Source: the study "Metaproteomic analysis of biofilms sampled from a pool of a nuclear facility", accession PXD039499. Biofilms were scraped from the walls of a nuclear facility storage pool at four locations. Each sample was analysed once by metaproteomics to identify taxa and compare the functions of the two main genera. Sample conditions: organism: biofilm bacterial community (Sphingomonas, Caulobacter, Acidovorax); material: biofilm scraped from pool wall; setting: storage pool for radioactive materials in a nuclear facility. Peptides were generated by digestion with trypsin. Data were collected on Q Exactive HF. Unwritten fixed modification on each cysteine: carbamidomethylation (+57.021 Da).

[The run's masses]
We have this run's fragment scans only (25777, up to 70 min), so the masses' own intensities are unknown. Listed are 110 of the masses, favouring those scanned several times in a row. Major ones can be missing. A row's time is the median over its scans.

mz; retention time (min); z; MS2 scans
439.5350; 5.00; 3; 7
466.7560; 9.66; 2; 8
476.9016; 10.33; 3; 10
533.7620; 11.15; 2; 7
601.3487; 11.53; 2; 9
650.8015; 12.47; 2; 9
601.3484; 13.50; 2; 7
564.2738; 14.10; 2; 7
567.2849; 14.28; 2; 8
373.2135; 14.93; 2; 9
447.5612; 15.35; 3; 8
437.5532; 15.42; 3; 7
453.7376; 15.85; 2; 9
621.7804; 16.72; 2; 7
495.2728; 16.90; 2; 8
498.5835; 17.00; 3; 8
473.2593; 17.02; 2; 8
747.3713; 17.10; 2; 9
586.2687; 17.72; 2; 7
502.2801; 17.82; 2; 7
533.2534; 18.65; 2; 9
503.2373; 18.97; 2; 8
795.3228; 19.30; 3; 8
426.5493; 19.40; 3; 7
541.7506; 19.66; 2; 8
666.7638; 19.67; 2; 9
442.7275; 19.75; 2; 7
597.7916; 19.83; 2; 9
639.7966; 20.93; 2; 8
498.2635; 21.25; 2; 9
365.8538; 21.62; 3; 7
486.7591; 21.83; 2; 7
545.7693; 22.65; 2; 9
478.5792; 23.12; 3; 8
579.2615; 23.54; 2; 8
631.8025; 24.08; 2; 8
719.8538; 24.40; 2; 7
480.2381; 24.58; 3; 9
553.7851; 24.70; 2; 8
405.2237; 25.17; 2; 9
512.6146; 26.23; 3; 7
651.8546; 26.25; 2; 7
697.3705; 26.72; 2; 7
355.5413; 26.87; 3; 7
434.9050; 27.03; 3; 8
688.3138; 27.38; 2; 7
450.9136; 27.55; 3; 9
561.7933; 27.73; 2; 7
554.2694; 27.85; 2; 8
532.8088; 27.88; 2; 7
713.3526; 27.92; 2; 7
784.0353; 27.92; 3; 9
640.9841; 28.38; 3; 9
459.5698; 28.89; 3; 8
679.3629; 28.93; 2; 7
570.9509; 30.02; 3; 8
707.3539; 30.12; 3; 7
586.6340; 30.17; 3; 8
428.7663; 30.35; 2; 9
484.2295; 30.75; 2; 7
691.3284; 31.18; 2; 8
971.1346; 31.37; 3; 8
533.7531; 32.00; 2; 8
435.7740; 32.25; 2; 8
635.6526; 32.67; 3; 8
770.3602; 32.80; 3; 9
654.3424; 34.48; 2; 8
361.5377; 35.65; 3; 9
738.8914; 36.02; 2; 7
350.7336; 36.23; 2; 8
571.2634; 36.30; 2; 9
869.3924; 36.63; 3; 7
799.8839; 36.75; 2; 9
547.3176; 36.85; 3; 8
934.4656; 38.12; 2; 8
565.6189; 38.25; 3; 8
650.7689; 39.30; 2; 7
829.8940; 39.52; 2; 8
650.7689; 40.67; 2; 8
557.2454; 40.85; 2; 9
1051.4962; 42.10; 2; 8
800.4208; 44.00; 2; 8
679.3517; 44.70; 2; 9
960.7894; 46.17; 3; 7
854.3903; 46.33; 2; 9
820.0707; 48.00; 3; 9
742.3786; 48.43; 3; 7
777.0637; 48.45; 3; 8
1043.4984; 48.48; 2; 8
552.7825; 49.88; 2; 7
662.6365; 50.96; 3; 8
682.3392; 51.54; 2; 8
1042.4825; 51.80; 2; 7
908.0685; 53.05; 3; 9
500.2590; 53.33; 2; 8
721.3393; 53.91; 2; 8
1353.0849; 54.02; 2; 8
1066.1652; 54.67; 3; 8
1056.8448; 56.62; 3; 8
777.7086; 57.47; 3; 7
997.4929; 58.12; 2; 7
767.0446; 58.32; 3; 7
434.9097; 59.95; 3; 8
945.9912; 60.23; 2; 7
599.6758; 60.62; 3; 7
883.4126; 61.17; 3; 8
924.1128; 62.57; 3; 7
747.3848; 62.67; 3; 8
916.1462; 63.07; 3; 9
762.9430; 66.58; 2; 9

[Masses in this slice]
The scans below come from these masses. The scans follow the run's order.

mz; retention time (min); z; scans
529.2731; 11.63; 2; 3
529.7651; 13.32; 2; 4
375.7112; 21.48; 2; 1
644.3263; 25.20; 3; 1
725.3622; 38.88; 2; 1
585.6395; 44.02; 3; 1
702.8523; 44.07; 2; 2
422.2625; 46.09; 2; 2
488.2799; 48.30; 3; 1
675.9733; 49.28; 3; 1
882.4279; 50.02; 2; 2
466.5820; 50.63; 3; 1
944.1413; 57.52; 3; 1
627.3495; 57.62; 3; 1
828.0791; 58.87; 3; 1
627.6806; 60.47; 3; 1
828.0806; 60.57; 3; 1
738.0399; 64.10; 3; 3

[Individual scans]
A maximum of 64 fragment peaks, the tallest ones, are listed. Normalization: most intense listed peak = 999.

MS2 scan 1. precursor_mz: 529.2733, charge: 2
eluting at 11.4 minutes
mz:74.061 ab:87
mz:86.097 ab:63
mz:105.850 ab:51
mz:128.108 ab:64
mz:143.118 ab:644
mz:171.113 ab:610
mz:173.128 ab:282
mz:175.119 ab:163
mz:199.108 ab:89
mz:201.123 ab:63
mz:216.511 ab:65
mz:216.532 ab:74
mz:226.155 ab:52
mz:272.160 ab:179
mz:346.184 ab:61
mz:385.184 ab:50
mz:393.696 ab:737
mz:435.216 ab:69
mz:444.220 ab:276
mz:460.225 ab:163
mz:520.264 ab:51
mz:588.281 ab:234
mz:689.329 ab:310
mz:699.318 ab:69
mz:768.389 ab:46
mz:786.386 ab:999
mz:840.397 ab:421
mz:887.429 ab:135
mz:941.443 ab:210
Peptide call: GITPTQNGNR
Confidence: secure
Matched peaks:
mz:74.061 ab:87 Imm-T
mz:86.097 ab:63 Imm-L/I
mz:105.850 ab:51 ?
mz:128.108 ab:64 ?
mz:143.118 ab:644 a2
mz:171.113 ab:610 b2
mz:173.128 ab:282 ?
mz:175.119 ab:163 y1
mz:199.108 ab:89 int TP
mz:201.123 ab:63 ?
mz:216.511 ab:65 ?
mz:216.532 ab:74 ?
mz:226.155 ab:52 ?
mz:272.160 ab:179 b3
mz:346.184 ab:61 y3
mz:385.184 ab:50 y7-NH3^2
mz:393.696 ab:737 y7^2
mz:435.216 ab:69 y8-H2O^2
mz:444.220 ab:276 y8^2
mz:460.225 ab:163 y4
mz:520.264 ab:51 p-H2O^2
mz:588.281 ab:234 y5
mz:689.329 ab:310 y6
mz:699.318 ab:69 ?
mz:768.389 ab:46 ?
mz:786.386 ab:999 y7
mz:840.397 ab:421 ?
mz:887.429 ab:135 y8
mz:941.443 ab:210 ?

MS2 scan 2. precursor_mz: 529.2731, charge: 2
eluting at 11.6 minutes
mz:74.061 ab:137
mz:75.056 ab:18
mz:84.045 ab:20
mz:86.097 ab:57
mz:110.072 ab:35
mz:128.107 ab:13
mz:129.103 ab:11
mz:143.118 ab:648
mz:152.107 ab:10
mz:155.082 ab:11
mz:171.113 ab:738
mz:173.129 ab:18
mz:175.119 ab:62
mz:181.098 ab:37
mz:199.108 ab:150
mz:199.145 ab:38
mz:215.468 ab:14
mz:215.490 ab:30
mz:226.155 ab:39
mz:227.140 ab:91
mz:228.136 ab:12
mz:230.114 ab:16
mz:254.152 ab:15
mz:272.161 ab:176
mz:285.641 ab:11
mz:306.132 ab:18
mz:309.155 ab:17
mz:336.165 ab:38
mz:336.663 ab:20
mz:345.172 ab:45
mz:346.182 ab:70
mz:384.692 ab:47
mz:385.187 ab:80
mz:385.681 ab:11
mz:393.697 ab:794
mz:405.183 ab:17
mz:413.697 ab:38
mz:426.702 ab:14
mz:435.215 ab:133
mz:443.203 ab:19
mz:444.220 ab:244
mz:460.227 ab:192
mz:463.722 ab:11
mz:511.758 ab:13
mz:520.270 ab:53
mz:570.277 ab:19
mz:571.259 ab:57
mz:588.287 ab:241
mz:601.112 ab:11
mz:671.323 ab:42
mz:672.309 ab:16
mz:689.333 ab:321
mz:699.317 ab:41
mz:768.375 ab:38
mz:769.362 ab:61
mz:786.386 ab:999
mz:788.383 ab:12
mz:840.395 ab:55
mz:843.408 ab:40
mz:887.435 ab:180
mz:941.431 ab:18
The same precursor as scan 1 and at about the same time. Recurring here: that scan's y3, y4, y5, y6, y7, y7^2, y8 and y8^2.
Peptide call: GITPTQNGNR
Confidence: secure
Matched peaks:
mz:74.061 ab:137 Imm-T
mz:75.056 ab:18 ?
mz:84.045 ab:20 Imm-Q-NH3
mz:86.097 ab:57 Imm-L/I
mz:110.072 ab:35 ?
mz:128.107 ab:13 ?
mz:129.103 ab:11 ?
mz:143.118 ab:648 a2
mz:152.107 ab:10 ?
mz:155.082 ab:11 ?
mz:171.113 ab:738 b2
mz:173.129 ab:18 ?
mz:175.119 ab:62 y1
mz:181.098 ab:37 int TP-H2O
mz:199.108 ab:150 int TP
mz:199.145 ab:38 ?
mz:215.468 ab:14 ?
mz:215.490 ab:30 ?
mz:226.155 ab:39 ?
mz:227.140 ab:91 ?
mz:228.136 ab:12 ?
mz:230.114 ab:16 int TQ
mz:254.152 ab:15 b3-H2O
mz:272.161 ab:176 b3
mz:285.641 ab:11 ?
mz:306.132 ab:18 ?
mz:309.155 ab:17 ?
mz:336.165 ab:38 y6-H2O^2
mz:336.663 ab:20 ?
mz:345.172 ab:45 y6^2
mz:346.182 ab:70 y3
mz:384.692 ab:47 y7-H2O^2
mz:385.187 ab:80 y7-NH3^2
mz:385.681 ab:11 ?
mz:393.697 ab:794 y7^2
mz:405.183 ab:17 ?
mz:413.697 ab:38 ?
mz:426.702 ab:14 ?
mz:435.215 ab:133 y8-H2O^2
mz:443.203 ab:19 y4-NH3
mz:444.220 ab:244 y8^2
mz:460.227 ab:192 y4
mz:463.722 ab:11 ?
mz:511.758 ab:13 ?
mz:520.270 ab:53 p-H2O^2
mz:570.277 ab:19 ?
mz:571.259 ab:57 y5-NH3
mz:588.287 ab:241 y5
mz:601.112 ab:11 ?
mz:671.323 ab:42 y6-H2O
mz:672.309 ab:16 y6-NH3
mz:689.333 ab:321 y6
mz:699.317 ab:41 ?
mz:768.375 ab:38 y7-H2O
mz:769.362 ab:61 y7-NH3
mz:786.386 ab:999 y7
mz:788.383 ab:12 ?
mz:840.395 ab:55 ?
mz:843.408 ab:40 ?
mz:887.435 ab:180 y8
mz:941.431 ab:18 ?

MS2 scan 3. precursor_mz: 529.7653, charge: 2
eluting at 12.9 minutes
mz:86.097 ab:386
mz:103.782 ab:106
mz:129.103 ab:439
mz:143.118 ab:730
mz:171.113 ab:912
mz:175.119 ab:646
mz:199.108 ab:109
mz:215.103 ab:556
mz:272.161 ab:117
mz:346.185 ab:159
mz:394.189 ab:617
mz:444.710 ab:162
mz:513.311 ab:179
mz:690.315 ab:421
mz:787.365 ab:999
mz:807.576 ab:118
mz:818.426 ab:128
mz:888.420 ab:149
Relative to scan 1, the neutral mass is about 0.98 Da heavier. Recurring here: scan 1's b2, b3, y1 and y3. Moved by the same mass, divided by the ion's charge: that scan's y6 to 690.315, y7 to 787.365, y7^2 to 394.189, y8 to 888.420, y8^2 to 444.710.
Peptide call: GITPTQN[Deamidated]GNR
Confidence: probable
Lower-ranked matches: GITPTQ[Deamidated]NGNR (outside chance)
Too few site-determining ions to place the modification firmly.
Matched peaks (first sequence):
mz:86.097 ab:386 Imm-L/I
mz:103.782 ab:106 ?
mz:129.103 ab:439 ?
mz:143.118 ab:730 a2
mz:171.113 ab:912 b2
mz:175.119 ab:646 y1
mz:199.108 ab:109 int TP
mz:215.103 ab:556 ?
mz:272.161 ab:117 b3
mz:346.185 ab:159 y3
mz:394.189 ab:617 y7^2
mz:444.710 ab:162 y8^2
mz:513.311 ab:179 ?
mz:690.315 ab:421 y6
mz:787.365 ab:999 y7
mz:807.576 ab:118 ?
mz:818.426 ab:128 ?
mz:888.420 ab:149 y8

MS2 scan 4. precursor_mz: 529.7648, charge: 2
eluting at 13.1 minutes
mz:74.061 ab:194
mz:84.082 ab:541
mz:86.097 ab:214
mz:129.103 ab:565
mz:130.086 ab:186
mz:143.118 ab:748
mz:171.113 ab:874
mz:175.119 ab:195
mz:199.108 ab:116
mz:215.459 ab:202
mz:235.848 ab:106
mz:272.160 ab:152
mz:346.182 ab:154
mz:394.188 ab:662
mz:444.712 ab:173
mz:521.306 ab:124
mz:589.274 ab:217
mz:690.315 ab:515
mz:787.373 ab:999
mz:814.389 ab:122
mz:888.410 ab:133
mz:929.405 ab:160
Same precursor as scan 3 and at about the same time. Recurring here: that scan's b3, y1, y3, y6, y7, y7^2, y8 and y8^2.
Peptide call: GITPTQN[Deamidated]GNR
Confidence: probable
Lower-ranked matches: GITPTQ[Deamidated]NGNR (outside chance)
Too few site-determining ions to place the modification firmly.
Matched peaks (first sequence):
mz:74.061 ab:194 Imm-T
mz:84.082 ab:541 ?
mz:86.097 ab:214 Imm-L/I
mz:129.103 ab:565 ?
mz:130.086 ab:186 ?
mz:143.118 ab:748 a2
mz:171.113 ab:874 b2
mz:175.119 ab:195 y1
mz:199.108 ab:116 int TP
mz:215.459 ab:202 ?
mz:235.848 ab:106 ?
mz:272.160 ab:152 b3
mz:346.182 ab:154 y3
mz:394.188 ab:662 y7^2
mz:444.712 ab:173 y8^2
mz:521.306 ab:124 ?
mz:589.274 ab:217 y5
mz:690.315 ab:515 y6
mz:787.373 ab:999 y7
mz:814.389 ab:122 ?
mz:888.410 ab:133 y8
mz:929.405 ab:160 ?

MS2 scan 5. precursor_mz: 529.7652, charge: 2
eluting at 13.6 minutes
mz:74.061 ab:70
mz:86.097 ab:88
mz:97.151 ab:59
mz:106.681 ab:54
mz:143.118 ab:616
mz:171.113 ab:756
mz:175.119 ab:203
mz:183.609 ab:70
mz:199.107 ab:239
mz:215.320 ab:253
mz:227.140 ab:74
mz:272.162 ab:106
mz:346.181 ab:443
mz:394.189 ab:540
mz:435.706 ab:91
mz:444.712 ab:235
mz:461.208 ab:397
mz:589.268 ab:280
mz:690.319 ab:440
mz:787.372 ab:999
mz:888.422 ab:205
The same precursor as scan 3. The peaks in common include that scan's b3, y1, y3, y6, y7, y7^2, y8 and y8^2.
Peptide call: GITPTQN[Deamidated]GNR
Confidence: probable
Matched peaks:
mz:74.061 ab:70 Imm-T
mz:86.097 ab:88 Imm-L/I
mz:97.151 ab:59 ?
mz:106.681 ab:54 ?
mz:143.118 ab:616 a2
mz:171.113 ab:756 b2
mz:175.119 ab:203 y1
mz:183.609 ab:70 ?
mz:199.107 ab:239 int TP
mz:215.320 ab:253 ?
mz:227.140 ab:74 ?
mz:272.162 ab:106 b3
mz:346.181 ab:443 y3
mz:394.189 ab:540 y7^2
mz:435.706 ab:91 y8-H2O^2
mz:444.712 ab:235 y8^2
mz:461.208 ab:397 y4
mz:589.268 ab:280 y5
mz:690.319 ab:440 y6
mz:787.372 ab:999 y7
mz:888.422 ab:205 y8

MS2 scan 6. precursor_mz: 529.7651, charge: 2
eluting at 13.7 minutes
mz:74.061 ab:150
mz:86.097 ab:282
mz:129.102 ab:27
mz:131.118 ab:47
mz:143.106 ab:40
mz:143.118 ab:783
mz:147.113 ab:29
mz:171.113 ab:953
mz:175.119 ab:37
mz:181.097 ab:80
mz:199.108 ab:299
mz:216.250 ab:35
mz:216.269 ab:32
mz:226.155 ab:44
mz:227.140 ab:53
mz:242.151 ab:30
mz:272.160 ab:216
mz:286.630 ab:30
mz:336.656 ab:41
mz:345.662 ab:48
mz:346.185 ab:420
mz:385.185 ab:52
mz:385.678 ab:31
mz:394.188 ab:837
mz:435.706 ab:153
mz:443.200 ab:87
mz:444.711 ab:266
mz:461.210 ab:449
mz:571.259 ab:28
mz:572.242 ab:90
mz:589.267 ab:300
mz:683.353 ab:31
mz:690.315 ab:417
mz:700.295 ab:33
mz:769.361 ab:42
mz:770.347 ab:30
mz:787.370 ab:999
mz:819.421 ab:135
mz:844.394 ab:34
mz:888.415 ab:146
The same precursor as scan 5 and at about the same time. Recurring here: scan 5's y3, y4, y5, y6, y7, y7^2, y8 and y8^2.
Peptide call: GITPTQN[Deamidated]GNR
Confidence: secure
Matched peaks:
mz:74.061 ab:150 Imm-T
mz:86.097 ab:282 Imm-L/I
mz:129.102 ab:27 ?
mz:131.118 ab:47 ?
mz:143.106 ab:40 ?
mz:143.118 ab:783 a2
mz:147.113 ab:29 ?
mz:171.113 ab:953 b2
mz:175.119 ab:37 y1
mz:181.097 ab:80 int TP-H2O
mz:199.108 ab:299 int TP
mz:216.250 ab:35 ?
mz:216.269 ab:32 ?
mz:226.155 ab:44 ?
mz:227.140 ab:53 ?
mz:242.151 ab:30 ?
mz:272.160 ab:216 b3
mz:286.630 ab:30 ?
mz:336.656 ab:41 y6-H2O^2
mz:345.662 ab:48 y6^2
mz:346.185 ab:420 y3
mz:385.185 ab:52 y7-H2O^2
mz:385.678 ab:31 y7-NH3^2
mz:394.188 ab:837 y7^2
mz:435.706 ab:153 y8-H2O^2
mz:443.200 ab:87 y4-H2O
mz:444.711 ab:266 y8^2
mz:461.210 ab:449 y4
mz:571.259 ab:28 ?
mz:572.242 ab:90 y5-NH3
mz:589.267 ab:300 y5
mz:683.353 ab:31 ?
mz:690.315 ab:417 y6
mz:700.295 ab:33 ?
mz:769.361 ab:42 y7-H2O
mz:770.347 ab:30 y7-NH3
mz:787.370 ab:999 y7
mz:819.421 ab:135 ?
mz:844.394 ab:34 ?
mz:888.415 ab:146 y8

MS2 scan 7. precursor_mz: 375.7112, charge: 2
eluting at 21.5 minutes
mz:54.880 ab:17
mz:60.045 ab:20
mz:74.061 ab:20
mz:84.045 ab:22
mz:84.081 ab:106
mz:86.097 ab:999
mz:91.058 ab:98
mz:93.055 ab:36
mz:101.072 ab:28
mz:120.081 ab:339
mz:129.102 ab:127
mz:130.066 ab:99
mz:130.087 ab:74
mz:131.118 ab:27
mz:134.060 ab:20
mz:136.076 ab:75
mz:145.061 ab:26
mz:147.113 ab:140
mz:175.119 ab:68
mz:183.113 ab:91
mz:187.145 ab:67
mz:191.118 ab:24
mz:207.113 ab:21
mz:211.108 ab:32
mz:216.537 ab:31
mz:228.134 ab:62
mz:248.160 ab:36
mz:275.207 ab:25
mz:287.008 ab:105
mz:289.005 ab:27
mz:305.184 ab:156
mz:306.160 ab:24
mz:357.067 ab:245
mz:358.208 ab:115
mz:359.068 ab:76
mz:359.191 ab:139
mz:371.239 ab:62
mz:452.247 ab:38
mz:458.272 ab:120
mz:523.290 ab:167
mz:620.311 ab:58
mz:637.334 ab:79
Peptide call: LNAFGTK
Confidence: secure
Matched peaks:
mz:54.880 ab:17 ?
mz:60.045 ab:20 ?
mz:74.061 ab:20 Imm-T
mz:84.045 ab:22 ?
mz:84.081 ab:106 Imm-K-NH3
mz:86.097 ab:999 Imm-L/I
mz:91.058 ab:98 ?
mz:93.055 ab:36 ?
mz:101.072 ab:28 ?
mz:120.081 ab:339 Imm-F
mz:129.102 ab:127 y1-H2O
mz:130.066 ab:99 ?
mz:130.087 ab:74 y1-NH3
mz:131.118 ab:27 ?
mz:134.060 ab:20 ?
mz:136.076 ab:75 ?
mz:145.061 ab:26 ?
mz:147.113 ab:140 y1
mz:175.119 ab:68 ?
mz:183.113 ab:91 ?
mz:187.145 ab:67 ?
mz:191.118 ab:24 ?
mz:207.113 ab:21 ?
mz:211.108 ab:32 b2-NH3
mz:216.537 ab:31 ?
mz:228.134 ab:62 b2
mz:248.160 ab:36 y2
mz:275.207 ab:25 ?
mz:287.008 ab:105 ?
mz:289.005 ab:27 ?
mz:305.184 ab:156 y3
mz:306.160 ab:24 ?
mz:357.067 ab:245 ?
mz:358.208 ab:115 ?
mz:359.068 ab:76 ?
mz:359.191 ab:139 ?
mz:371.239 ab:62 ?
mz:452.247 ab:38 y4
mz:458.272 ab:120 ?
mz:523.290 ab:167 y5
mz:620.311 ab:58 y6-NH3
mz:637.334 ab:79 y6

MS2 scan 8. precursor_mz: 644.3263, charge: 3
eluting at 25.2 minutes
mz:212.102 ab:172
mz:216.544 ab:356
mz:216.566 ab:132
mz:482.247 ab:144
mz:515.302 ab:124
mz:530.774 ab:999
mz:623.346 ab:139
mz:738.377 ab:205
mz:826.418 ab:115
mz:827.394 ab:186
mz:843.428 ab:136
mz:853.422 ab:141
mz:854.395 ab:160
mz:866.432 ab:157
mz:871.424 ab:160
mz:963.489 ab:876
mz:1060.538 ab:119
Peptide call: QTGRPETTPPQDTAYLR
Confidence: probable
Matched peaks:
mz:212.102 ab:172 b2-H2O
mz:216.544 ab:356 ?
mz:216.566 ab:132 ?
mz:482.247 ab:144 y8^2
mz:515.302 ab:124 ?
mz:530.774 ab:999 y9^2
mz:623.346 ab:139 y5
mz:738.377 ab:205 y6
mz:826.418 ab:115 ?
mz:827.394 ab:186 ?
mz:843.428 ab:136 a8
mz:853.422 ab:141 b8-H2O
mz:854.395 ab:160 b8-NH3
mz:866.432 ab:157 y7
mz:871.424 ab:160 b8
mz:963.489 ab:876 y8
mz:1060.538 ab:119 y9

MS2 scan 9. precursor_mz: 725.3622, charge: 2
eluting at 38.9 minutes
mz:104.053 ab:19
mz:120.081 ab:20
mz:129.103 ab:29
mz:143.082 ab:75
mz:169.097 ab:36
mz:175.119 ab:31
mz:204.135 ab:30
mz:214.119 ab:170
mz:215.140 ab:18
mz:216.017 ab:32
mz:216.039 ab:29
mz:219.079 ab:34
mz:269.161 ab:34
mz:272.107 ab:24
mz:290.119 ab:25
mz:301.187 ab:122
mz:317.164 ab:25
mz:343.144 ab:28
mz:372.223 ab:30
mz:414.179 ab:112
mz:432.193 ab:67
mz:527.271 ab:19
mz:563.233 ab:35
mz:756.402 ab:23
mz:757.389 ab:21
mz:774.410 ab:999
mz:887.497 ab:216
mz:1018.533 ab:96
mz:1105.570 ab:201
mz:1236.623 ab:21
Peptide call: AAAMSMIPTTTGAAR
Confidence: secure
Matched peaks:
mz:104.053 ab:19 Imm-M
mz:120.081 ab:20 ?
mz:129.103 ab:29 ?
mz:143.082 ab:75 b2
mz:169.097 ab:36 ?
mz:175.119 ab:31 y1
mz:204.135 ab:30 ?
mz:214.119 ab:170 b3
mz:215.140 ab:18 ?
mz:216.017 ab:32 ?
mz:216.039 ab:29 ?
mz:219.079 ab:34 int MS
mz:269.161 ab:34 ?
mz:272.107 ab:24 int AMS-H2O
mz:290.119 ab:25 int AMS
mz:301.187 ab:122 ?
mz:317.164 ab:25 ?
mz:343.144 ab:28 ?
mz:372.223 ab:30 ?
mz:414.179 ab:112 b5-H2O
mz:432.193 ab:67 b5
mz:527.271 ab:19 ?
mz:563.233 ab:35 b6
mz:756.402 ab:23 y8-H2O
mz:757.389 ab:21 y8-NH3
mz:774.410 ab:999 y8
mz:887.497 ab:216 y9
mz:1018.533 ab:96 y10
mz:1105.570 ab:201 y11
mz:1236.623 ab:21 ?

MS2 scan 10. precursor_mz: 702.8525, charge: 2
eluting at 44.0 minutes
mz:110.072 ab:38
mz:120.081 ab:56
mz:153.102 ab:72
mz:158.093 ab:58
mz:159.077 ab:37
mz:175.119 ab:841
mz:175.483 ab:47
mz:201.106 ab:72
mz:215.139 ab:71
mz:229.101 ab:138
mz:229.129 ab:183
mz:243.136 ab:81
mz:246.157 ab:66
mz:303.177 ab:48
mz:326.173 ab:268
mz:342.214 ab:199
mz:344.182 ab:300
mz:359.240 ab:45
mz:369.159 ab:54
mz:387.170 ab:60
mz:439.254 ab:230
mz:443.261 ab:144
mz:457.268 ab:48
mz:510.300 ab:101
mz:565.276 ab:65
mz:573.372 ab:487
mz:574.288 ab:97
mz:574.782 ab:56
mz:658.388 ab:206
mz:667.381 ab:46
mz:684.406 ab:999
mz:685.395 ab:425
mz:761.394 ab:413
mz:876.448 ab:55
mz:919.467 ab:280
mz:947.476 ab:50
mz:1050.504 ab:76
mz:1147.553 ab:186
Peptide call: TGVPMGTPVFDGAR
Confidence: secure
Matched peaks:
mz:110.072 ab:38 ?
mz:120.081 ab:56 Imm-F
mz:153.102 ab:72 ?
mz:158.093 ab:58 y1-NH3
mz:159.077 ab:37 b2
mz:175.119 ab:841 y1
mz:175.483 ab:47 ?
mz:201.106 ab:72 ?
mz:215.139 ab:71 ?
mz:229.101 ab:138 ?
mz:229.129 ab:183 y2-NH3
mz:243.136 ab:81 ?
mz:246.157 ab:66 y2
mz:303.177 ab:48 y3
mz:326.173 ab:268 ?
mz:342.214 ab:199 ?
mz:344.182 ab:300 ?
mz:359.240 ab:45 ?
mz:369.159 ab:54 ?
mz:387.170 ab:60 int PMGT
mz:439.254 ab:230 ?
mz:443.261 ab:144 ?
mz:457.268 ab:48 ?
mz:510.300 ab:101 ?
mz:565.276 ab:65 y5
mz:573.372 ab:487 ?
mz:574.288 ab:97 y11^2
mz:574.782 ab:56 ?
mz:658.388 ab:206 ?
mz:667.381 ab:46 ?
mz:684.406 ab:999 ?
mz:685.395 ab:425 ?
mz:761.394 ab:413 y7
mz:876.448 ab:55 ?
mz:919.467 ab:280 y9
mz:947.476 ab:50 ?
mz:1050.504 ab:76 y10
mz:1147.553 ab:186 y11

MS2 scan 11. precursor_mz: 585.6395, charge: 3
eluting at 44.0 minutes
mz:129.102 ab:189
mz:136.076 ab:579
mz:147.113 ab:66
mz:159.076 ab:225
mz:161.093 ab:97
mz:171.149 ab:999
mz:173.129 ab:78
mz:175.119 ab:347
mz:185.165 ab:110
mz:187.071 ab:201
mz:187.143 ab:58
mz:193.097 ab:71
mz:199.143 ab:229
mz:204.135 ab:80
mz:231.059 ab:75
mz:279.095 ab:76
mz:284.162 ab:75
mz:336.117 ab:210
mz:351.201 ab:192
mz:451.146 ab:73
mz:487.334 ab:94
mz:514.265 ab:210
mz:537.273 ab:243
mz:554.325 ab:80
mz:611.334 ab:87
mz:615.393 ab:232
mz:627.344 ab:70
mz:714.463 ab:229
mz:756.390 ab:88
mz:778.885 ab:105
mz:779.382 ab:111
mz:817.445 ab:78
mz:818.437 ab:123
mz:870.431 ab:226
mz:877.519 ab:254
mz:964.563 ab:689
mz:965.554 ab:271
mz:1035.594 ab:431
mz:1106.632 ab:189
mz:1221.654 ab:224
Peptide call: VVDGYDAASYVQALKR
Confidence: secure
Matched peaks:
mz:129.102 ab:189 ?
mz:136.076 ab:579 Imm-Y
mz:147.113 ab:66 ?
mz:159.076 ab:225 int AS
mz:161.093 ab:97 ?
mz:171.149 ab:999 a2
mz:173.129 ab:78 ?
mz:175.119 ab:347 y1
mz:185.165 ab:110 ?
mz:187.071 ab:201 int DA
mz:187.143 ab:58 ?
mz:193.097 ab:71 ?
mz:199.143 ab:229 b2
mz:204.135 ab:80 ?
mz:231.059 ab:75 ?
mz:279.095 ab:76 int YD
mz:284.162 ab:75 ?
mz:336.117 ab:210 int DGY
mz:351.201 ab:192 ?
mz:451.146 ab:73 int DGYD
mz:487.334 ab:94 y4
mz:514.265 ab:210 ?
mz:537.273 ab:243 ?
mz:554.325 ab:80 ?
mz:611.334 ab:87 y11^2
mz:615.393 ab:232 y5
mz:627.344 ab:70 ?
mz:714.463 ab:229 y6
mz:756.390 ab:88 ?
mz:778.885 ab:105 y14^2
mz:779.382 ab:111 y14^2+i
mz:817.445 ab:78 ?
mz:818.437 ab:123 ?
mz:870.431 ab:226 ?
mz:877.519 ab:254 y7
mz:964.563 ab:689 y8
mz:965.554 ab:271 ?
mz:1035.594 ab:431 y9
mz:1106.632 ab:189 y10
mz:1221.654 ab:224 y11

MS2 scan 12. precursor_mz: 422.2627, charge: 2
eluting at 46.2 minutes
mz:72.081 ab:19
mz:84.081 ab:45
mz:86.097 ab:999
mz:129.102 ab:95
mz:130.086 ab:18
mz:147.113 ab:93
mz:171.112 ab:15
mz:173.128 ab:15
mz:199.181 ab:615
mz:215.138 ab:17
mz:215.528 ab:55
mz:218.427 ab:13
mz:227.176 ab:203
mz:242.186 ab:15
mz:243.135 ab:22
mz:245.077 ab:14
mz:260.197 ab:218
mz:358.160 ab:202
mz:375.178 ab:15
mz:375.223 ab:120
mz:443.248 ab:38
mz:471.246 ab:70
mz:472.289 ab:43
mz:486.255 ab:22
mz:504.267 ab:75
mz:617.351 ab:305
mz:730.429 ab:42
Peptide call: LLLEDIK
Confidence: favoured
Lower-ranked matches: LLLEDLK (outside chance)
I/L variants: identical fragment masses.
Matched peaks (first sequence):
mz:72.081 ab:19 ?
mz:84.081 ab:45 Imm-K-NH3
mz:86.097 ab:999 Imm-L/I
mz:129.102 ab:95 y1-H2O
mz:130.086 ab:18 y1-NH3
mz:147.113 ab:93 y1
mz:171.112 ab:15 ?
mz:173.128 ab:15 ?
mz:199.181 ab:615 a2
mz:215.138 ab:17 int LE-CO
mz:215.528 ab:55 ?
mz:218.427 ab:13 ?
mz:227.176 ab:203 b2
mz:242.186 ab:15 y2-H2O
mz:243.135 ab:22 int LE
mz:245.077 ab:14 int ED
mz:260.197 ab:218 y2
mz:358.160 ab:202 int LED
mz:375.178 ab:15 ?
mz:375.223 ab:120 y3
mz:443.248 ab:38 ?
mz:471.246 ab:70 int LLED
mz:472.289 ab:43 ?
mz:486.255 ab:22 y4-H2O
mz:504.267 ab:75 y4
mz:617.351 ab:305 y5
mz:730.429 ab:42 y6

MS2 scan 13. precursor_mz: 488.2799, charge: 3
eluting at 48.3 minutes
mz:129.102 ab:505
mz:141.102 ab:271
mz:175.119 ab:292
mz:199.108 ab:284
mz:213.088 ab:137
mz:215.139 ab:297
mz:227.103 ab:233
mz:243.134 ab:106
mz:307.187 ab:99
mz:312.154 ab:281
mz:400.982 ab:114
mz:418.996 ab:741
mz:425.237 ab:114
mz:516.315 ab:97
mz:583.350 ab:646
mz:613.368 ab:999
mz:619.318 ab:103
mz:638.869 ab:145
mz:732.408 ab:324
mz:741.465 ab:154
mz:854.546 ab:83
Peptide call: APEPDVLKPLLDR
Confidence: secure
Matched peaks:
mz:129.102 ab:505 ?
mz:141.102 ab:271 a2
mz:175.119 ab:292 y1
mz:199.108 ab:284 int PE-CO
mz:213.088 ab:137 int PD
mz:215.139 ab:297 ?
mz:227.103 ab:233 int PE
mz:243.134 ab:106 ?
mz:307.187 ab:99 y5^2
mz:312.154 ab:281 int PDV
mz:400.982 ab:114 ?
mz:418.996 ab:741 ?
mz:425.237 ab:114 int PDVL
mz:516.315 ab:97 y4
mz:583.350 ab:646 y10^2
mz:613.368 ab:999 y5
mz:619.318 ab:103 ?
mz:638.869 ab:145 y11-H2O^2
mz:732.408 ab:324 ?
mz:741.465 ab:154 y6
mz:854.546 ab:83 y7

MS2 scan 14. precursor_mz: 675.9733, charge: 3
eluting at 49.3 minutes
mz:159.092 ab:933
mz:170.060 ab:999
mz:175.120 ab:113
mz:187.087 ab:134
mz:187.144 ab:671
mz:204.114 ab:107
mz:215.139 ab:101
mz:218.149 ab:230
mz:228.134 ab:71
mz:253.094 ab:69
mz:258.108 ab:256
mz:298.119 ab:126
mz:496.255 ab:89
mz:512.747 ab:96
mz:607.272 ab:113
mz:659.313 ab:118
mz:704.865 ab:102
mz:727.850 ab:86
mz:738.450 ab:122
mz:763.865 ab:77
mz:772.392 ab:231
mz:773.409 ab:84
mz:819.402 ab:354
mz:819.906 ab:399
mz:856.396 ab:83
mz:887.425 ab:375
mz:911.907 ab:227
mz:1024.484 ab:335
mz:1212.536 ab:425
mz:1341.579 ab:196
Peptide call: WQDAALEGMHDIYYGTR
Confidence: secure
Matched peaks:
mz:159.092 ab:933 Imm-W
mz:170.060 ab:999 ?
mz:175.120 ab:113 y1
mz:187.087 ab:134 ?
mz:187.144 ab:671 ?
mz:204.114 ab:107 ?
mz:215.139 ab:101 ?
mz:218.149 ab:230 ?
mz:228.134 ab:71 ?
mz:253.094 ab:69 int HD
mz:258.108 ab:256 int DAA
mz:298.119 ab:126 b2-NH3
mz:496.255 ab:89 y4
mz:512.747 ab:96 y8^2
mz:607.272 ab:113 ?
mz:659.313 ab:118 y5
mz:704.865 ab:102 ?
mz:727.850 ab:86 y12^2
mz:738.450 ab:122 ?
mz:763.865 ab:77 ?
mz:772.392 ab:231 y6
mz:773.409 ab:84 ?
mz:819.402 ab:354 ?
mz:819.906 ab:399 ?
mz:856.396 ab:83 y15^2
mz:887.425 ab:375 y7
mz:911.907 ab:227 y16-NH3^2
mz:1024.484 ab:335 y8
mz:1212.536 ab:425 y10
mz:1341.579 ab:196 y11

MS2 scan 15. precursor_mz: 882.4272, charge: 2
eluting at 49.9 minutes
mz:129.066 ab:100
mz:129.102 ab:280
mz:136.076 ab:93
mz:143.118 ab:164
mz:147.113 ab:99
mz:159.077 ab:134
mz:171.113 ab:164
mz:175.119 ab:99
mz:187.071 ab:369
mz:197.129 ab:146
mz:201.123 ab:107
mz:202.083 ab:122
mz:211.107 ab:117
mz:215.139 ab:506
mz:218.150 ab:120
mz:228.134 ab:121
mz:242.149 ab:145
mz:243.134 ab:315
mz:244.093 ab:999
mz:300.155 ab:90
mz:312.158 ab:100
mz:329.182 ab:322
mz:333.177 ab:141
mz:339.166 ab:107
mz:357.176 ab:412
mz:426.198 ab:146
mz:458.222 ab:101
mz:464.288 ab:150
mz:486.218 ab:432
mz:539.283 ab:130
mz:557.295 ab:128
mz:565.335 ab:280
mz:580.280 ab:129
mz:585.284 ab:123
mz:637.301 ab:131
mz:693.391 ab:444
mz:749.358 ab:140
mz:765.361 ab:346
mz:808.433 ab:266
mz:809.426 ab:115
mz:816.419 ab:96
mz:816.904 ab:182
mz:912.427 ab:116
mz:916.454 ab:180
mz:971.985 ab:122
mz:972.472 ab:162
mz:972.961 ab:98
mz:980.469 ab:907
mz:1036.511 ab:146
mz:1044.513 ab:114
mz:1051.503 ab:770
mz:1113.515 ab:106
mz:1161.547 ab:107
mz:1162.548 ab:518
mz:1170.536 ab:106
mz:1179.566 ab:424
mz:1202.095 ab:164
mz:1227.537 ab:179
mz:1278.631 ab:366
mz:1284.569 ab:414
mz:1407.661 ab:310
Peptide call: DAGLEVQAGDDGATGFIK
Confidence: secure
Matched peaks:
mz:129.066 ab:100 int AG
mz:129.102 ab:280 y1-H2O
mz:136.076 ab:93 ?
mz:143.118 ab:164 int GL-CO
mz:147.113 ab:99 y1
mz:159.077 ab:134 a2
mz:171.113 ab:164 int GL
mz:175.119 ab:99 ?
mz:187.071 ab:369 b2
mz:197.129 ab:146 ?
mz:201.123 ab:107 ?
mz:202.083 ab:122 ?
mz:211.107 ab:117 ?
mz:215.139 ab:506 int LE-CO
mz:218.150 ab:120 ?
mz:228.134 ab:121 int VQ
mz:242.149 ab:145 int AGL
mz:243.134 ab:315 int LE
mz:244.093 ab:999 b3
mz:300.155 ab:90 int GLE
mz:312.158 ab:100 ?
mz:329.182 ab:322 a4
mz:333.177 ab:141 ?
mz:339.166 ab:107 b4-H2O
mz:357.176 ab:412 b4
mz:426.198 ab:146 ?
mz:458.222 ab:101 a5
mz:464.288 ab:150 y4
mz:486.218 ab:432 b5
mz:539.283 ab:130 ?
mz:557.295 ab:128 a6
mz:565.335 ab:280 y5
mz:580.280 ab:129 ?
mz:585.284 ab:123 b6
mz:637.301 ab:131 ?
mz:693.391 ab:444 y7
mz:749.358 ab:140 ?
mz:765.361 ab:346 ?
mz:808.433 ab:266 ?
mz:809.426 ab:115 ?
mz:816.419 ab:96 ?
mz:816.904 ab:182 ?
mz:912.427 ab:116 ?
mz:916.454 ab:180 ?
mz:971.985 ab:122 ?
mz:972.472 ab:162 ?
mz:972.961 ab:98 ?
mz:980.469 ab:907 y10
mz:1036.511 ab:146 ?
mz:1044.513 ab:114 ?
mz:1051.503 ab:770 y11
mz:1113.515 ab:106 ?
mz:1161.547 ab:107 y12-H2O
mz:1162.548 ab:518 y12-NH3
mz:1170.536 ab:106 ?
mz:1179.566 ab:424 y12
mz:1202.095 ab:164 ?
mz:1227.537 ab:179 ?
mz:1278.631 ab:366 y13
mz:1284.569 ab:414 ?
mz:1407.661 ab:310 y14
Likely also present: FSSCGGGGGSFGAGGGFGSR (2+), giving 175.119 y1, 580.280 y6, 637.301 y7, 765.361 y9, 912.427 y10, 1170.536 y14, 1284.569 y16

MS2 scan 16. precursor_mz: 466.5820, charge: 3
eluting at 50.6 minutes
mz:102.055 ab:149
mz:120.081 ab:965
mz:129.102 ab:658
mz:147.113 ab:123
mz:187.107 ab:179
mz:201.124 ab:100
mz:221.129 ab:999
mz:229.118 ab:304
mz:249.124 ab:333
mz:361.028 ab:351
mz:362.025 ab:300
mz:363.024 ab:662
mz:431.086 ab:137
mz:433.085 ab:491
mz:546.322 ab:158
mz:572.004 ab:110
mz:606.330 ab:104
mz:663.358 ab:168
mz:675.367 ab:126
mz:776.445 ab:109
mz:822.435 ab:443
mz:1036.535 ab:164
Peptide call: TFIDVFEAEAKK
Confidence: secure
Matched peaks:
mz:102.055 ab:149 Imm-E
mz:120.081 ab:965 Imm-F
mz:129.102 ab:658 y1-H2O
mz:147.113 ab:123 y1
mz:187.107 ab:179 ?
mz:201.124 ab:100 int ID-CO
mz:221.129 ab:999 a2
mz:229.118 ab:304 int ID
mz:249.124 ab:333 b2
mz:361.028 ab:351 ?
mz:362.025 ab:300 ?
mz:363.024 ab:662 ?
mz:431.086 ab:137 ?
mz:433.085 ab:491 ?
mz:546.322 ab:158 y5
mz:572.004 ab:110 ?
mz:606.330 ab:104 ?
mz:663.358 ab:168 ?
mz:675.367 ab:126 y6
mz:776.445 ab:109 ?
mz:822.435 ab:443 y7
mz:1036.535 ab:164 y9

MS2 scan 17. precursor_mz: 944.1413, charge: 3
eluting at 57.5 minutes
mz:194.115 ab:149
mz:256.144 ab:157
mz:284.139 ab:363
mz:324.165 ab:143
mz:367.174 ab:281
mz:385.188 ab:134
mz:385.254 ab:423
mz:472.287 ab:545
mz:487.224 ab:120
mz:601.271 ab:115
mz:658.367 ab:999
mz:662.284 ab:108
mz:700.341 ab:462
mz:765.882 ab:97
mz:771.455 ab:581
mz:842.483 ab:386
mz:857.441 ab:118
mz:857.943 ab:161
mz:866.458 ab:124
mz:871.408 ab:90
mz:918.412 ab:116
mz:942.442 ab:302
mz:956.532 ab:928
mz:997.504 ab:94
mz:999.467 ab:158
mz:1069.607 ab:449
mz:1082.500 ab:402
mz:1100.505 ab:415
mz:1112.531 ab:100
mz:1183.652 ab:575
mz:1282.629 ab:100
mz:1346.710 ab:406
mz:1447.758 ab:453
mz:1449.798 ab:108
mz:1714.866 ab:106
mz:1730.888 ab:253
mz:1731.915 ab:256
Peptide call: VSHYNVGNAGTPWTYNLNAIWSPIR
Confidence: secure
Matched peaks:
mz:194.115 ab:149 ?
mz:256.144 ab:157 int PW-CO
mz:284.139 ab:363 int PW
mz:324.165 ab:143 b3
mz:367.174 ab:281 int TPW-H2O
mz:385.188 ab:134 int TPW
mz:385.254 ab:423 y3
mz:472.287 ab:545 y4
mz:487.224 ab:120 b4
mz:601.271 ab:115 b5
mz:658.367 ab:999 y5
mz:662.284 ab:108 ?
mz:700.341 ab:462 b6
mz:765.882 ab:97 ?
mz:771.455 ab:581 y6
mz:842.483 ab:386 y7
mz:857.441 ab:118 y14-NH3^2
mz:857.943 ab:161 y14-NH3^2+i
mz:866.458 ab:124 ?
mz:871.408 ab:90 b8
mz:918.412 ab:116 ?
mz:942.442 ab:302 b9
mz:956.532 ab:928 y8
mz:997.504 ab:94 ?
mz:999.467 ab:158 b10
mz:1069.607 ab:449 y9
mz:1082.500 ab:402 b11-H2O
mz:1100.505 ab:415 b11
mz:1112.531 ab:100 ?
mz:1183.652 ab:575 y10
mz:1282.629 ab:100 ?
mz:1346.710 ab:406 y11
mz:1447.758 ab:453 y12
mz:1449.798 ab:108 ?
mz:1714.866 ab:106 ?
mz:1730.888 ab:253 y14
mz:1731.915 ab:256 ?

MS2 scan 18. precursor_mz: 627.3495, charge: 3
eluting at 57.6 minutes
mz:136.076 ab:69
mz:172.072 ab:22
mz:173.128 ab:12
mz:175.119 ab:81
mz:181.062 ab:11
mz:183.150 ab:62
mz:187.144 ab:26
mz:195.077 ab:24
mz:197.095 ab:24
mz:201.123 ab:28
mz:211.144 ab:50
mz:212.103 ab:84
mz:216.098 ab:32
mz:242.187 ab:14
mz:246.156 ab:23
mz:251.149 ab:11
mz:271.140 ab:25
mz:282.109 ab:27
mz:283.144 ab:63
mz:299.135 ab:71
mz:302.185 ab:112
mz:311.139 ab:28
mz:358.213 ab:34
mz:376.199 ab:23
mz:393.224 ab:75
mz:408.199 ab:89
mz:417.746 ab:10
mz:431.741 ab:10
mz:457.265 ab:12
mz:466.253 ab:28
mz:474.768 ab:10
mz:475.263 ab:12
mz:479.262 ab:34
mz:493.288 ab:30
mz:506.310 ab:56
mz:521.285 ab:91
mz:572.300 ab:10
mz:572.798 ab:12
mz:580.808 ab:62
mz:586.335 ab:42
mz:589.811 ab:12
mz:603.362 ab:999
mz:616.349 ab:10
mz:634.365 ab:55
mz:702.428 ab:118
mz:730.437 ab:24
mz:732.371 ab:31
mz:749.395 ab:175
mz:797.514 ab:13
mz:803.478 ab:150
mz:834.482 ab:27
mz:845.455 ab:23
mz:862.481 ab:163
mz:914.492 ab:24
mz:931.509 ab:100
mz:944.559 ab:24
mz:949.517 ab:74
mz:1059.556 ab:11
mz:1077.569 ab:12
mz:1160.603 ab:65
Peptide call: NGVHILDLSQTVPLFAR
Confidence: secure
Matched peaks:
mz:136.076 ab:69 ?
mz:172.072 ab:22 b2
mz:173.128 ab:12 int LS-CO
mz:175.119 ab:81 y1
mz:181.062 ab:11 ?
mz:183.150 ab:62 int PL-CO
mz:187.144 ab:26 ?
mz:195.077 ab:24 ?
mz:197.095 ab:24 ?
mz:201.123 ab:28 int LS
mz:211.144 ab:50 int PL
mz:212.103 ab:84 ?
mz:216.098 ab:32 int SQ
mz:242.187 ab:14 ?
mz:246.156 ab:23 y2
mz:251.149 ab:11 int HI
mz:271.140 ab:25 b3
mz:282.109 ab:27 ?
mz:283.144 ab:63 ?
mz:299.135 ab:71 ?
mz:302.185 ab:112 y5^2
mz:311.139 ab:28 ?
mz:358.213 ab:34 int PLF
mz:376.199 ab:23 y3-NH3
mz:393.224 ab:75 y3
mz:408.199 ab:89 b4
mz:417.746 ab:10 ?
mz:431.741 ab:10 b8^2
mz:457.265 ab:12 y8-H2O^2
mz:466.253 ab:28 b9-H2O^2
mz:474.768 ab:10 ?
mz:475.263 ab:12 b9^2
mz:479.262 ab:34 int HILD
mz:493.288 ab:30 a5
mz:506.310 ab:56 y4
mz:521.285 ab:91 b5
mz:572.300 ab:10 ?
mz:572.798 ab:12 ?
mz:580.808 ab:62 b11-H2O^2
mz:586.335 ab:42 y5-NH3
mz:589.811 ab:12 b11^2
mz:603.362 ab:999 y5
mz:616.349 ab:10 ?
mz:634.365 ab:55 b6
mz:702.428 ab:118 y6
mz:730.437 ab:24 ?
mz:732.371 ab:31 b7-NH3
mz:749.395 ab:175 b7
mz:797.514 ab:13 ?
mz:803.478 ab:150 y7
mz:834.482 ab:27 a8
mz:845.455 ab:23 b8-NH3
mz:862.481 ab:163 b8
mz:914.492 ab:24 ?
mz:931.509 ab:100 b9-H2O
mz:944.559 ab:24 ?
mz:949.517 ab:74 b9
mz:1059.556 ab:11 b10-H2O
mz:1077.569 ab:12 b10
mz:1160.603 ab:65 b11-H2O

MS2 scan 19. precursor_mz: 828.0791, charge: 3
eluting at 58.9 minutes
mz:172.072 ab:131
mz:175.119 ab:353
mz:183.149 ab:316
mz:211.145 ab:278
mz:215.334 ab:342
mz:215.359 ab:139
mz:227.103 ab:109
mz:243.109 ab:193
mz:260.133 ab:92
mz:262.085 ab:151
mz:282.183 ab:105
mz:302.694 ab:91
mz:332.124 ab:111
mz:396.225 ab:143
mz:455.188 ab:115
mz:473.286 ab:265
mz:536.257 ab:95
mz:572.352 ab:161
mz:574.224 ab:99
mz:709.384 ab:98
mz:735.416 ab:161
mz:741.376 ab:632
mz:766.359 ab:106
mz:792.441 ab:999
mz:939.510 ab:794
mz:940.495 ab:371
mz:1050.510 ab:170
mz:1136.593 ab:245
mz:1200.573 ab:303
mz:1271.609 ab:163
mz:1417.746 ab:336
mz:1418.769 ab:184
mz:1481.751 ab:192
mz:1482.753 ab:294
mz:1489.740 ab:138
Peptide call: GNAQTVEAMVPLANM[Oxidation]FGYVNALR
Confidence: secure
Matched peaks:
mz:172.072 ab:131 b2
mz:175.119 ab:353 y1
mz:183.149 ab:316 int PL-CO
mz:211.145 ab:278 int PL
mz:215.334 ab:342 ?
mz:215.359 ab:139 ?
mz:227.103 ab:109 ?
mz:243.109 ab:193 b3
mz:260.133 ab:92 ?
mz:262.085 ab:151 int NM[Oxidation]
mz:282.183 ab:105 int PLA
mz:302.694 ab:91 ?
mz:332.124 ab:111 ?
mz:396.225 ab:143 int PLAN
mz:455.188 ab:115 b5-NH3
mz:473.286 ab:265 y4
mz:536.257 ab:95 ?
mz:572.352 ab:161 y5
mz:574.224 ab:99 ?
mz:709.384 ab:98 y13-CH4SO^2
mz:735.416 ab:161 y6
mz:741.376 ab:632 y13^2
mz:766.359 ab:106 ?
mz:792.441 ab:999 y7
mz:939.510 ab:794 y8
mz:940.495 ab:371 ?
mz:1050.510 ab:170 ?
mz:1136.593 ab:245 y10-CH4SO
mz:1200.573 ab:303 y10
mz:1271.609 ab:163 y11
mz:1417.746 ab:336 ?
mz:1418.769 ab:184 ?
mz:1481.751 ab:192 y13
mz:1482.753 ab:294 y13+i
mz:1489.740 ab:138 ?

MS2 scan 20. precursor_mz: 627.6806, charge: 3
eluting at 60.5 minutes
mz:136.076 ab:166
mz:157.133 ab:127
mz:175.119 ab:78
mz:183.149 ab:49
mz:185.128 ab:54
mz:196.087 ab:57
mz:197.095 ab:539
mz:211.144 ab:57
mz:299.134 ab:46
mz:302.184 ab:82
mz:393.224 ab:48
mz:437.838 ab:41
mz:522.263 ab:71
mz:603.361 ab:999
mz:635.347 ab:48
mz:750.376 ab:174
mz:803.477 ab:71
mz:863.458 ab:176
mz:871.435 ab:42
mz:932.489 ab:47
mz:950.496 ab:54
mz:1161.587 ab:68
Against scan 18, this peptide measures about 0.99 Da heavier. The peaks in common include scan 18's y1, y3, y5, y5^2 and y7. Shifted by that mass: that scan's b6 to 635.347, b7 to 750.376, b8 to 863.458, b9 to 950.496.
Peptide call: N[Deamidated]GVHILDLSQTVPLFAR
Confidence: probable
Matched peaks:
mz:136.076 ab:166 ?
mz:157.133 ab:127 ?
mz:175.119 ab:78 y1
mz:183.149 ab:49 int PL-CO
mz:185.128 ab:54 ?
mz:196.087 ab:57 b4-H2O^2
mz:197.095 ab:539 ?
mz:211.144 ab:57 int PL
mz:299.134 ab:46 ?
mz:302.184 ab:82 y5^2
mz:393.224 ab:48 y3
mz:437.838 ab:41 ?
mz:522.263 ab:71 b5
mz:603.361 ab:999 y5
mz:635.347 ab:48 b6
mz:750.376 ab:174 b7
mz:803.477 ab:71 y7
mz:863.458 ab:176 b8
mz:871.435 ab:42 ?
mz:932.489 ab:47 b9-H2O
mz:950.496 ab:54 b9
mz:1161.587 ab:68 b11-H2O

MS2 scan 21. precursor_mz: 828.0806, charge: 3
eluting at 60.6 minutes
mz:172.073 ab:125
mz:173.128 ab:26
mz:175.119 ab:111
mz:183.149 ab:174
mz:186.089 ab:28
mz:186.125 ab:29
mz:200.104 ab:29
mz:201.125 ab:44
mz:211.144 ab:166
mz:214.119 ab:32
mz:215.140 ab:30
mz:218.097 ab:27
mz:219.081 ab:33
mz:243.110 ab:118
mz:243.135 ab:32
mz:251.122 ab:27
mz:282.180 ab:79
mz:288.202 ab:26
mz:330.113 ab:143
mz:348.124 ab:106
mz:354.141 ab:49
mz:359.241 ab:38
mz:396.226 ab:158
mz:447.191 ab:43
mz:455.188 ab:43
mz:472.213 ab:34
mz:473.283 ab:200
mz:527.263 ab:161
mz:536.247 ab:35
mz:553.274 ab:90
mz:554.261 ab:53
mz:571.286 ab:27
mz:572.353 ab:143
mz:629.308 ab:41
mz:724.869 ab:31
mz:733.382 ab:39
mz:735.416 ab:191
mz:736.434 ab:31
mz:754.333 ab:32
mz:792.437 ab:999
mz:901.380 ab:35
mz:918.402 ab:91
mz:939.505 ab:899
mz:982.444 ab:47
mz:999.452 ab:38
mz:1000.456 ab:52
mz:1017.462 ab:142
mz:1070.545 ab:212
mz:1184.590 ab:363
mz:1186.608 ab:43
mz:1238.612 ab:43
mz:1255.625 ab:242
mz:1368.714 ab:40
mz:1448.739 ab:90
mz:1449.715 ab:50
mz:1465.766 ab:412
The same precursor as scan 19, but 2 min later. A modification may sit on another residue here, which would move the fragments between the two sites. The peaks in common include that scan's b2, b3, y1, y4, y5, y6, y7 and y8.
Peptide call: GNAQTVEAM[Oxidation]VPLANMFGYVNALR
Confidence: secure
Matched peaks:
mz:172.073 ab:125 b2
mz:173.128 ab:26 int TV-CO
mz:175.119 ab:111 y1
mz:183.149 ab:174 int PL-CO
mz:186.089 ab:28 int NA
mz:186.125 ab:29 int VN-CO
mz:200.104 ab:29 int AQ
mz:201.125 ab:44 int TV
mz:211.144 ab:166 int PL
mz:214.119 ab:32 int VN
mz:215.140 ab:30 ?
mz:218.097 ab:27 ?
mz:219.081 ab:33 int AM[Oxidation]
mz:243.110 ab:118 b3
mz:243.135 ab:32 ?
mz:251.122 ab:27 ?
mz:282.180 ab:79 int PLA
mz:288.202 ab:26 y2
mz:330.113 ab:143 int EAM[Oxidation]-H2O
mz:348.124 ab:106 int EAM[Oxidation]
mz:354.141 ab:49 b4-NH3
mz:359.241 ab:38 y3
mz:396.226 ab:158 int PLAN
mz:447.191 ab:43 int VEAM[Oxidation]
mz:455.188 ab:43 b5-NH3
mz:472.213 ab:34 b5
mz:473.283 ab:200 y4
mz:527.263 ab:161 y9-NH3^2
mz:536.247 ab:35 ?
mz:553.274 ab:90 b6-H2O
mz:554.261 ab:53 b6-NH3
mz:571.286 ab:27 b6
mz:572.353 ab:143 y5
mz:629.308 ab:41 ?
mz:724.869 ab:31 y13-NH3^2
mz:733.382 ab:39 y13^2
mz:735.416 ab:191 y6
mz:736.434 ab:31 ?
mz:754.333 ab:32 b8-NH3
mz:792.437 ab:999 y7
mz:901.380 ab:35 b9-NH3
mz:918.402 ab:91 b9
mz:939.505 ab:899 y8
mz:982.444 ab:47 ?
mz:999.452 ab:38 b10-H2O
mz:1000.456 ab:52 ?
mz:1017.462 ab:142 b10
mz:1070.545 ab:212 y9
mz:1184.590 ab:363 y10
mz:1186.608 ab:43 ?
mz:1238.612 ab:43 y11-NH3
mz:1255.625 ab:242 y11
mz:1368.714 ab:40 y12
mz:1448.739 ab:90 y13-NH3
mz:1449.715 ab:50 ?
mz:1465.766 ab:412 y13

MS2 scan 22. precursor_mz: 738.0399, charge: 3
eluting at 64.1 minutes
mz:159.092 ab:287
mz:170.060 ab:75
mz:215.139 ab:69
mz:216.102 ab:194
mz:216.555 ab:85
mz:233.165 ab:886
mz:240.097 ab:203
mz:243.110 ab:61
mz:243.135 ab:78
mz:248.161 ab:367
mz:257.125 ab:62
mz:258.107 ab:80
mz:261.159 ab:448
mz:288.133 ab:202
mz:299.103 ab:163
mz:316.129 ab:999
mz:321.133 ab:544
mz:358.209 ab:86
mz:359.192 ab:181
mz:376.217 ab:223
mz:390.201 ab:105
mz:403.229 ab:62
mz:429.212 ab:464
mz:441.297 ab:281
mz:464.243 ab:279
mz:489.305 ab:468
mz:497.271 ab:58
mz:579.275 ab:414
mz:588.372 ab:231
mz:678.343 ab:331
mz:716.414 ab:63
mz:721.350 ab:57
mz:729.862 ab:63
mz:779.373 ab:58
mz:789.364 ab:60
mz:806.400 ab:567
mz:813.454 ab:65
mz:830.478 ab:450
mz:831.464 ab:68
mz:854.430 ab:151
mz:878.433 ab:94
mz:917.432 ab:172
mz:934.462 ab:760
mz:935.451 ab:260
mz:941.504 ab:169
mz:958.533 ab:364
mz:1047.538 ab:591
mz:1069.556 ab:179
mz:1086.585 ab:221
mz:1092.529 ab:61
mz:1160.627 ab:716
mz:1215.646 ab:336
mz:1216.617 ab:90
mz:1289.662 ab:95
Peptide call: unassigned
Several fragments fit a peptide of similar m/z: WELLQQVDTSTR (2+), giving 316.129 b2, 429.212 b3, 464.243 y4, 579.275 y5, 678.343 y6, 806.400 y7, 934.462 y8, 1047.538 y9, 1160.627 y10, 1289.662 y11

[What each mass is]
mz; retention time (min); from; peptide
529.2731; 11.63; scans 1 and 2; GITPTQNGNR
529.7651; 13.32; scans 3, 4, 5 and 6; GITPTQN[Deamidated]GNR
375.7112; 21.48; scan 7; LNAFGTK
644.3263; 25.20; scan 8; QTGRPETTPPQDTAYLR
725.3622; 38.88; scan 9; AAAMSMIPTTTGAAR
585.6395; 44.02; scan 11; VVDGYDAASYVQALKR
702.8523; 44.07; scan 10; TGVPMGTPVFDGAR
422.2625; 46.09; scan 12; LLLEDIK (I or L uncertain)
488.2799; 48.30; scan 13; APEPDVLKPLLDR
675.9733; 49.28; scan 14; WQDAALEGMHDIYYGTR
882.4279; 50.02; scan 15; DAGLEVQAGDDGATGFIK
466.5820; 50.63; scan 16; TFIDVFEAEAKK
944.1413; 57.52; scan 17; VSHYNVGNAGTPWTYNLNAIWSPIR
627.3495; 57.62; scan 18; NGVHILDLSQTVPLFAR
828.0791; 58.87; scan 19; GNAQTVEAMVPLANM[Oxidation]FGYVNALR
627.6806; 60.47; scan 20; N[Deamidated]GVHILDLSQTVPLFAR
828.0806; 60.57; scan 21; GNAQTVEAM[Oxidation]VPLANMFGYVNALR
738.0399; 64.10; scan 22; unassigned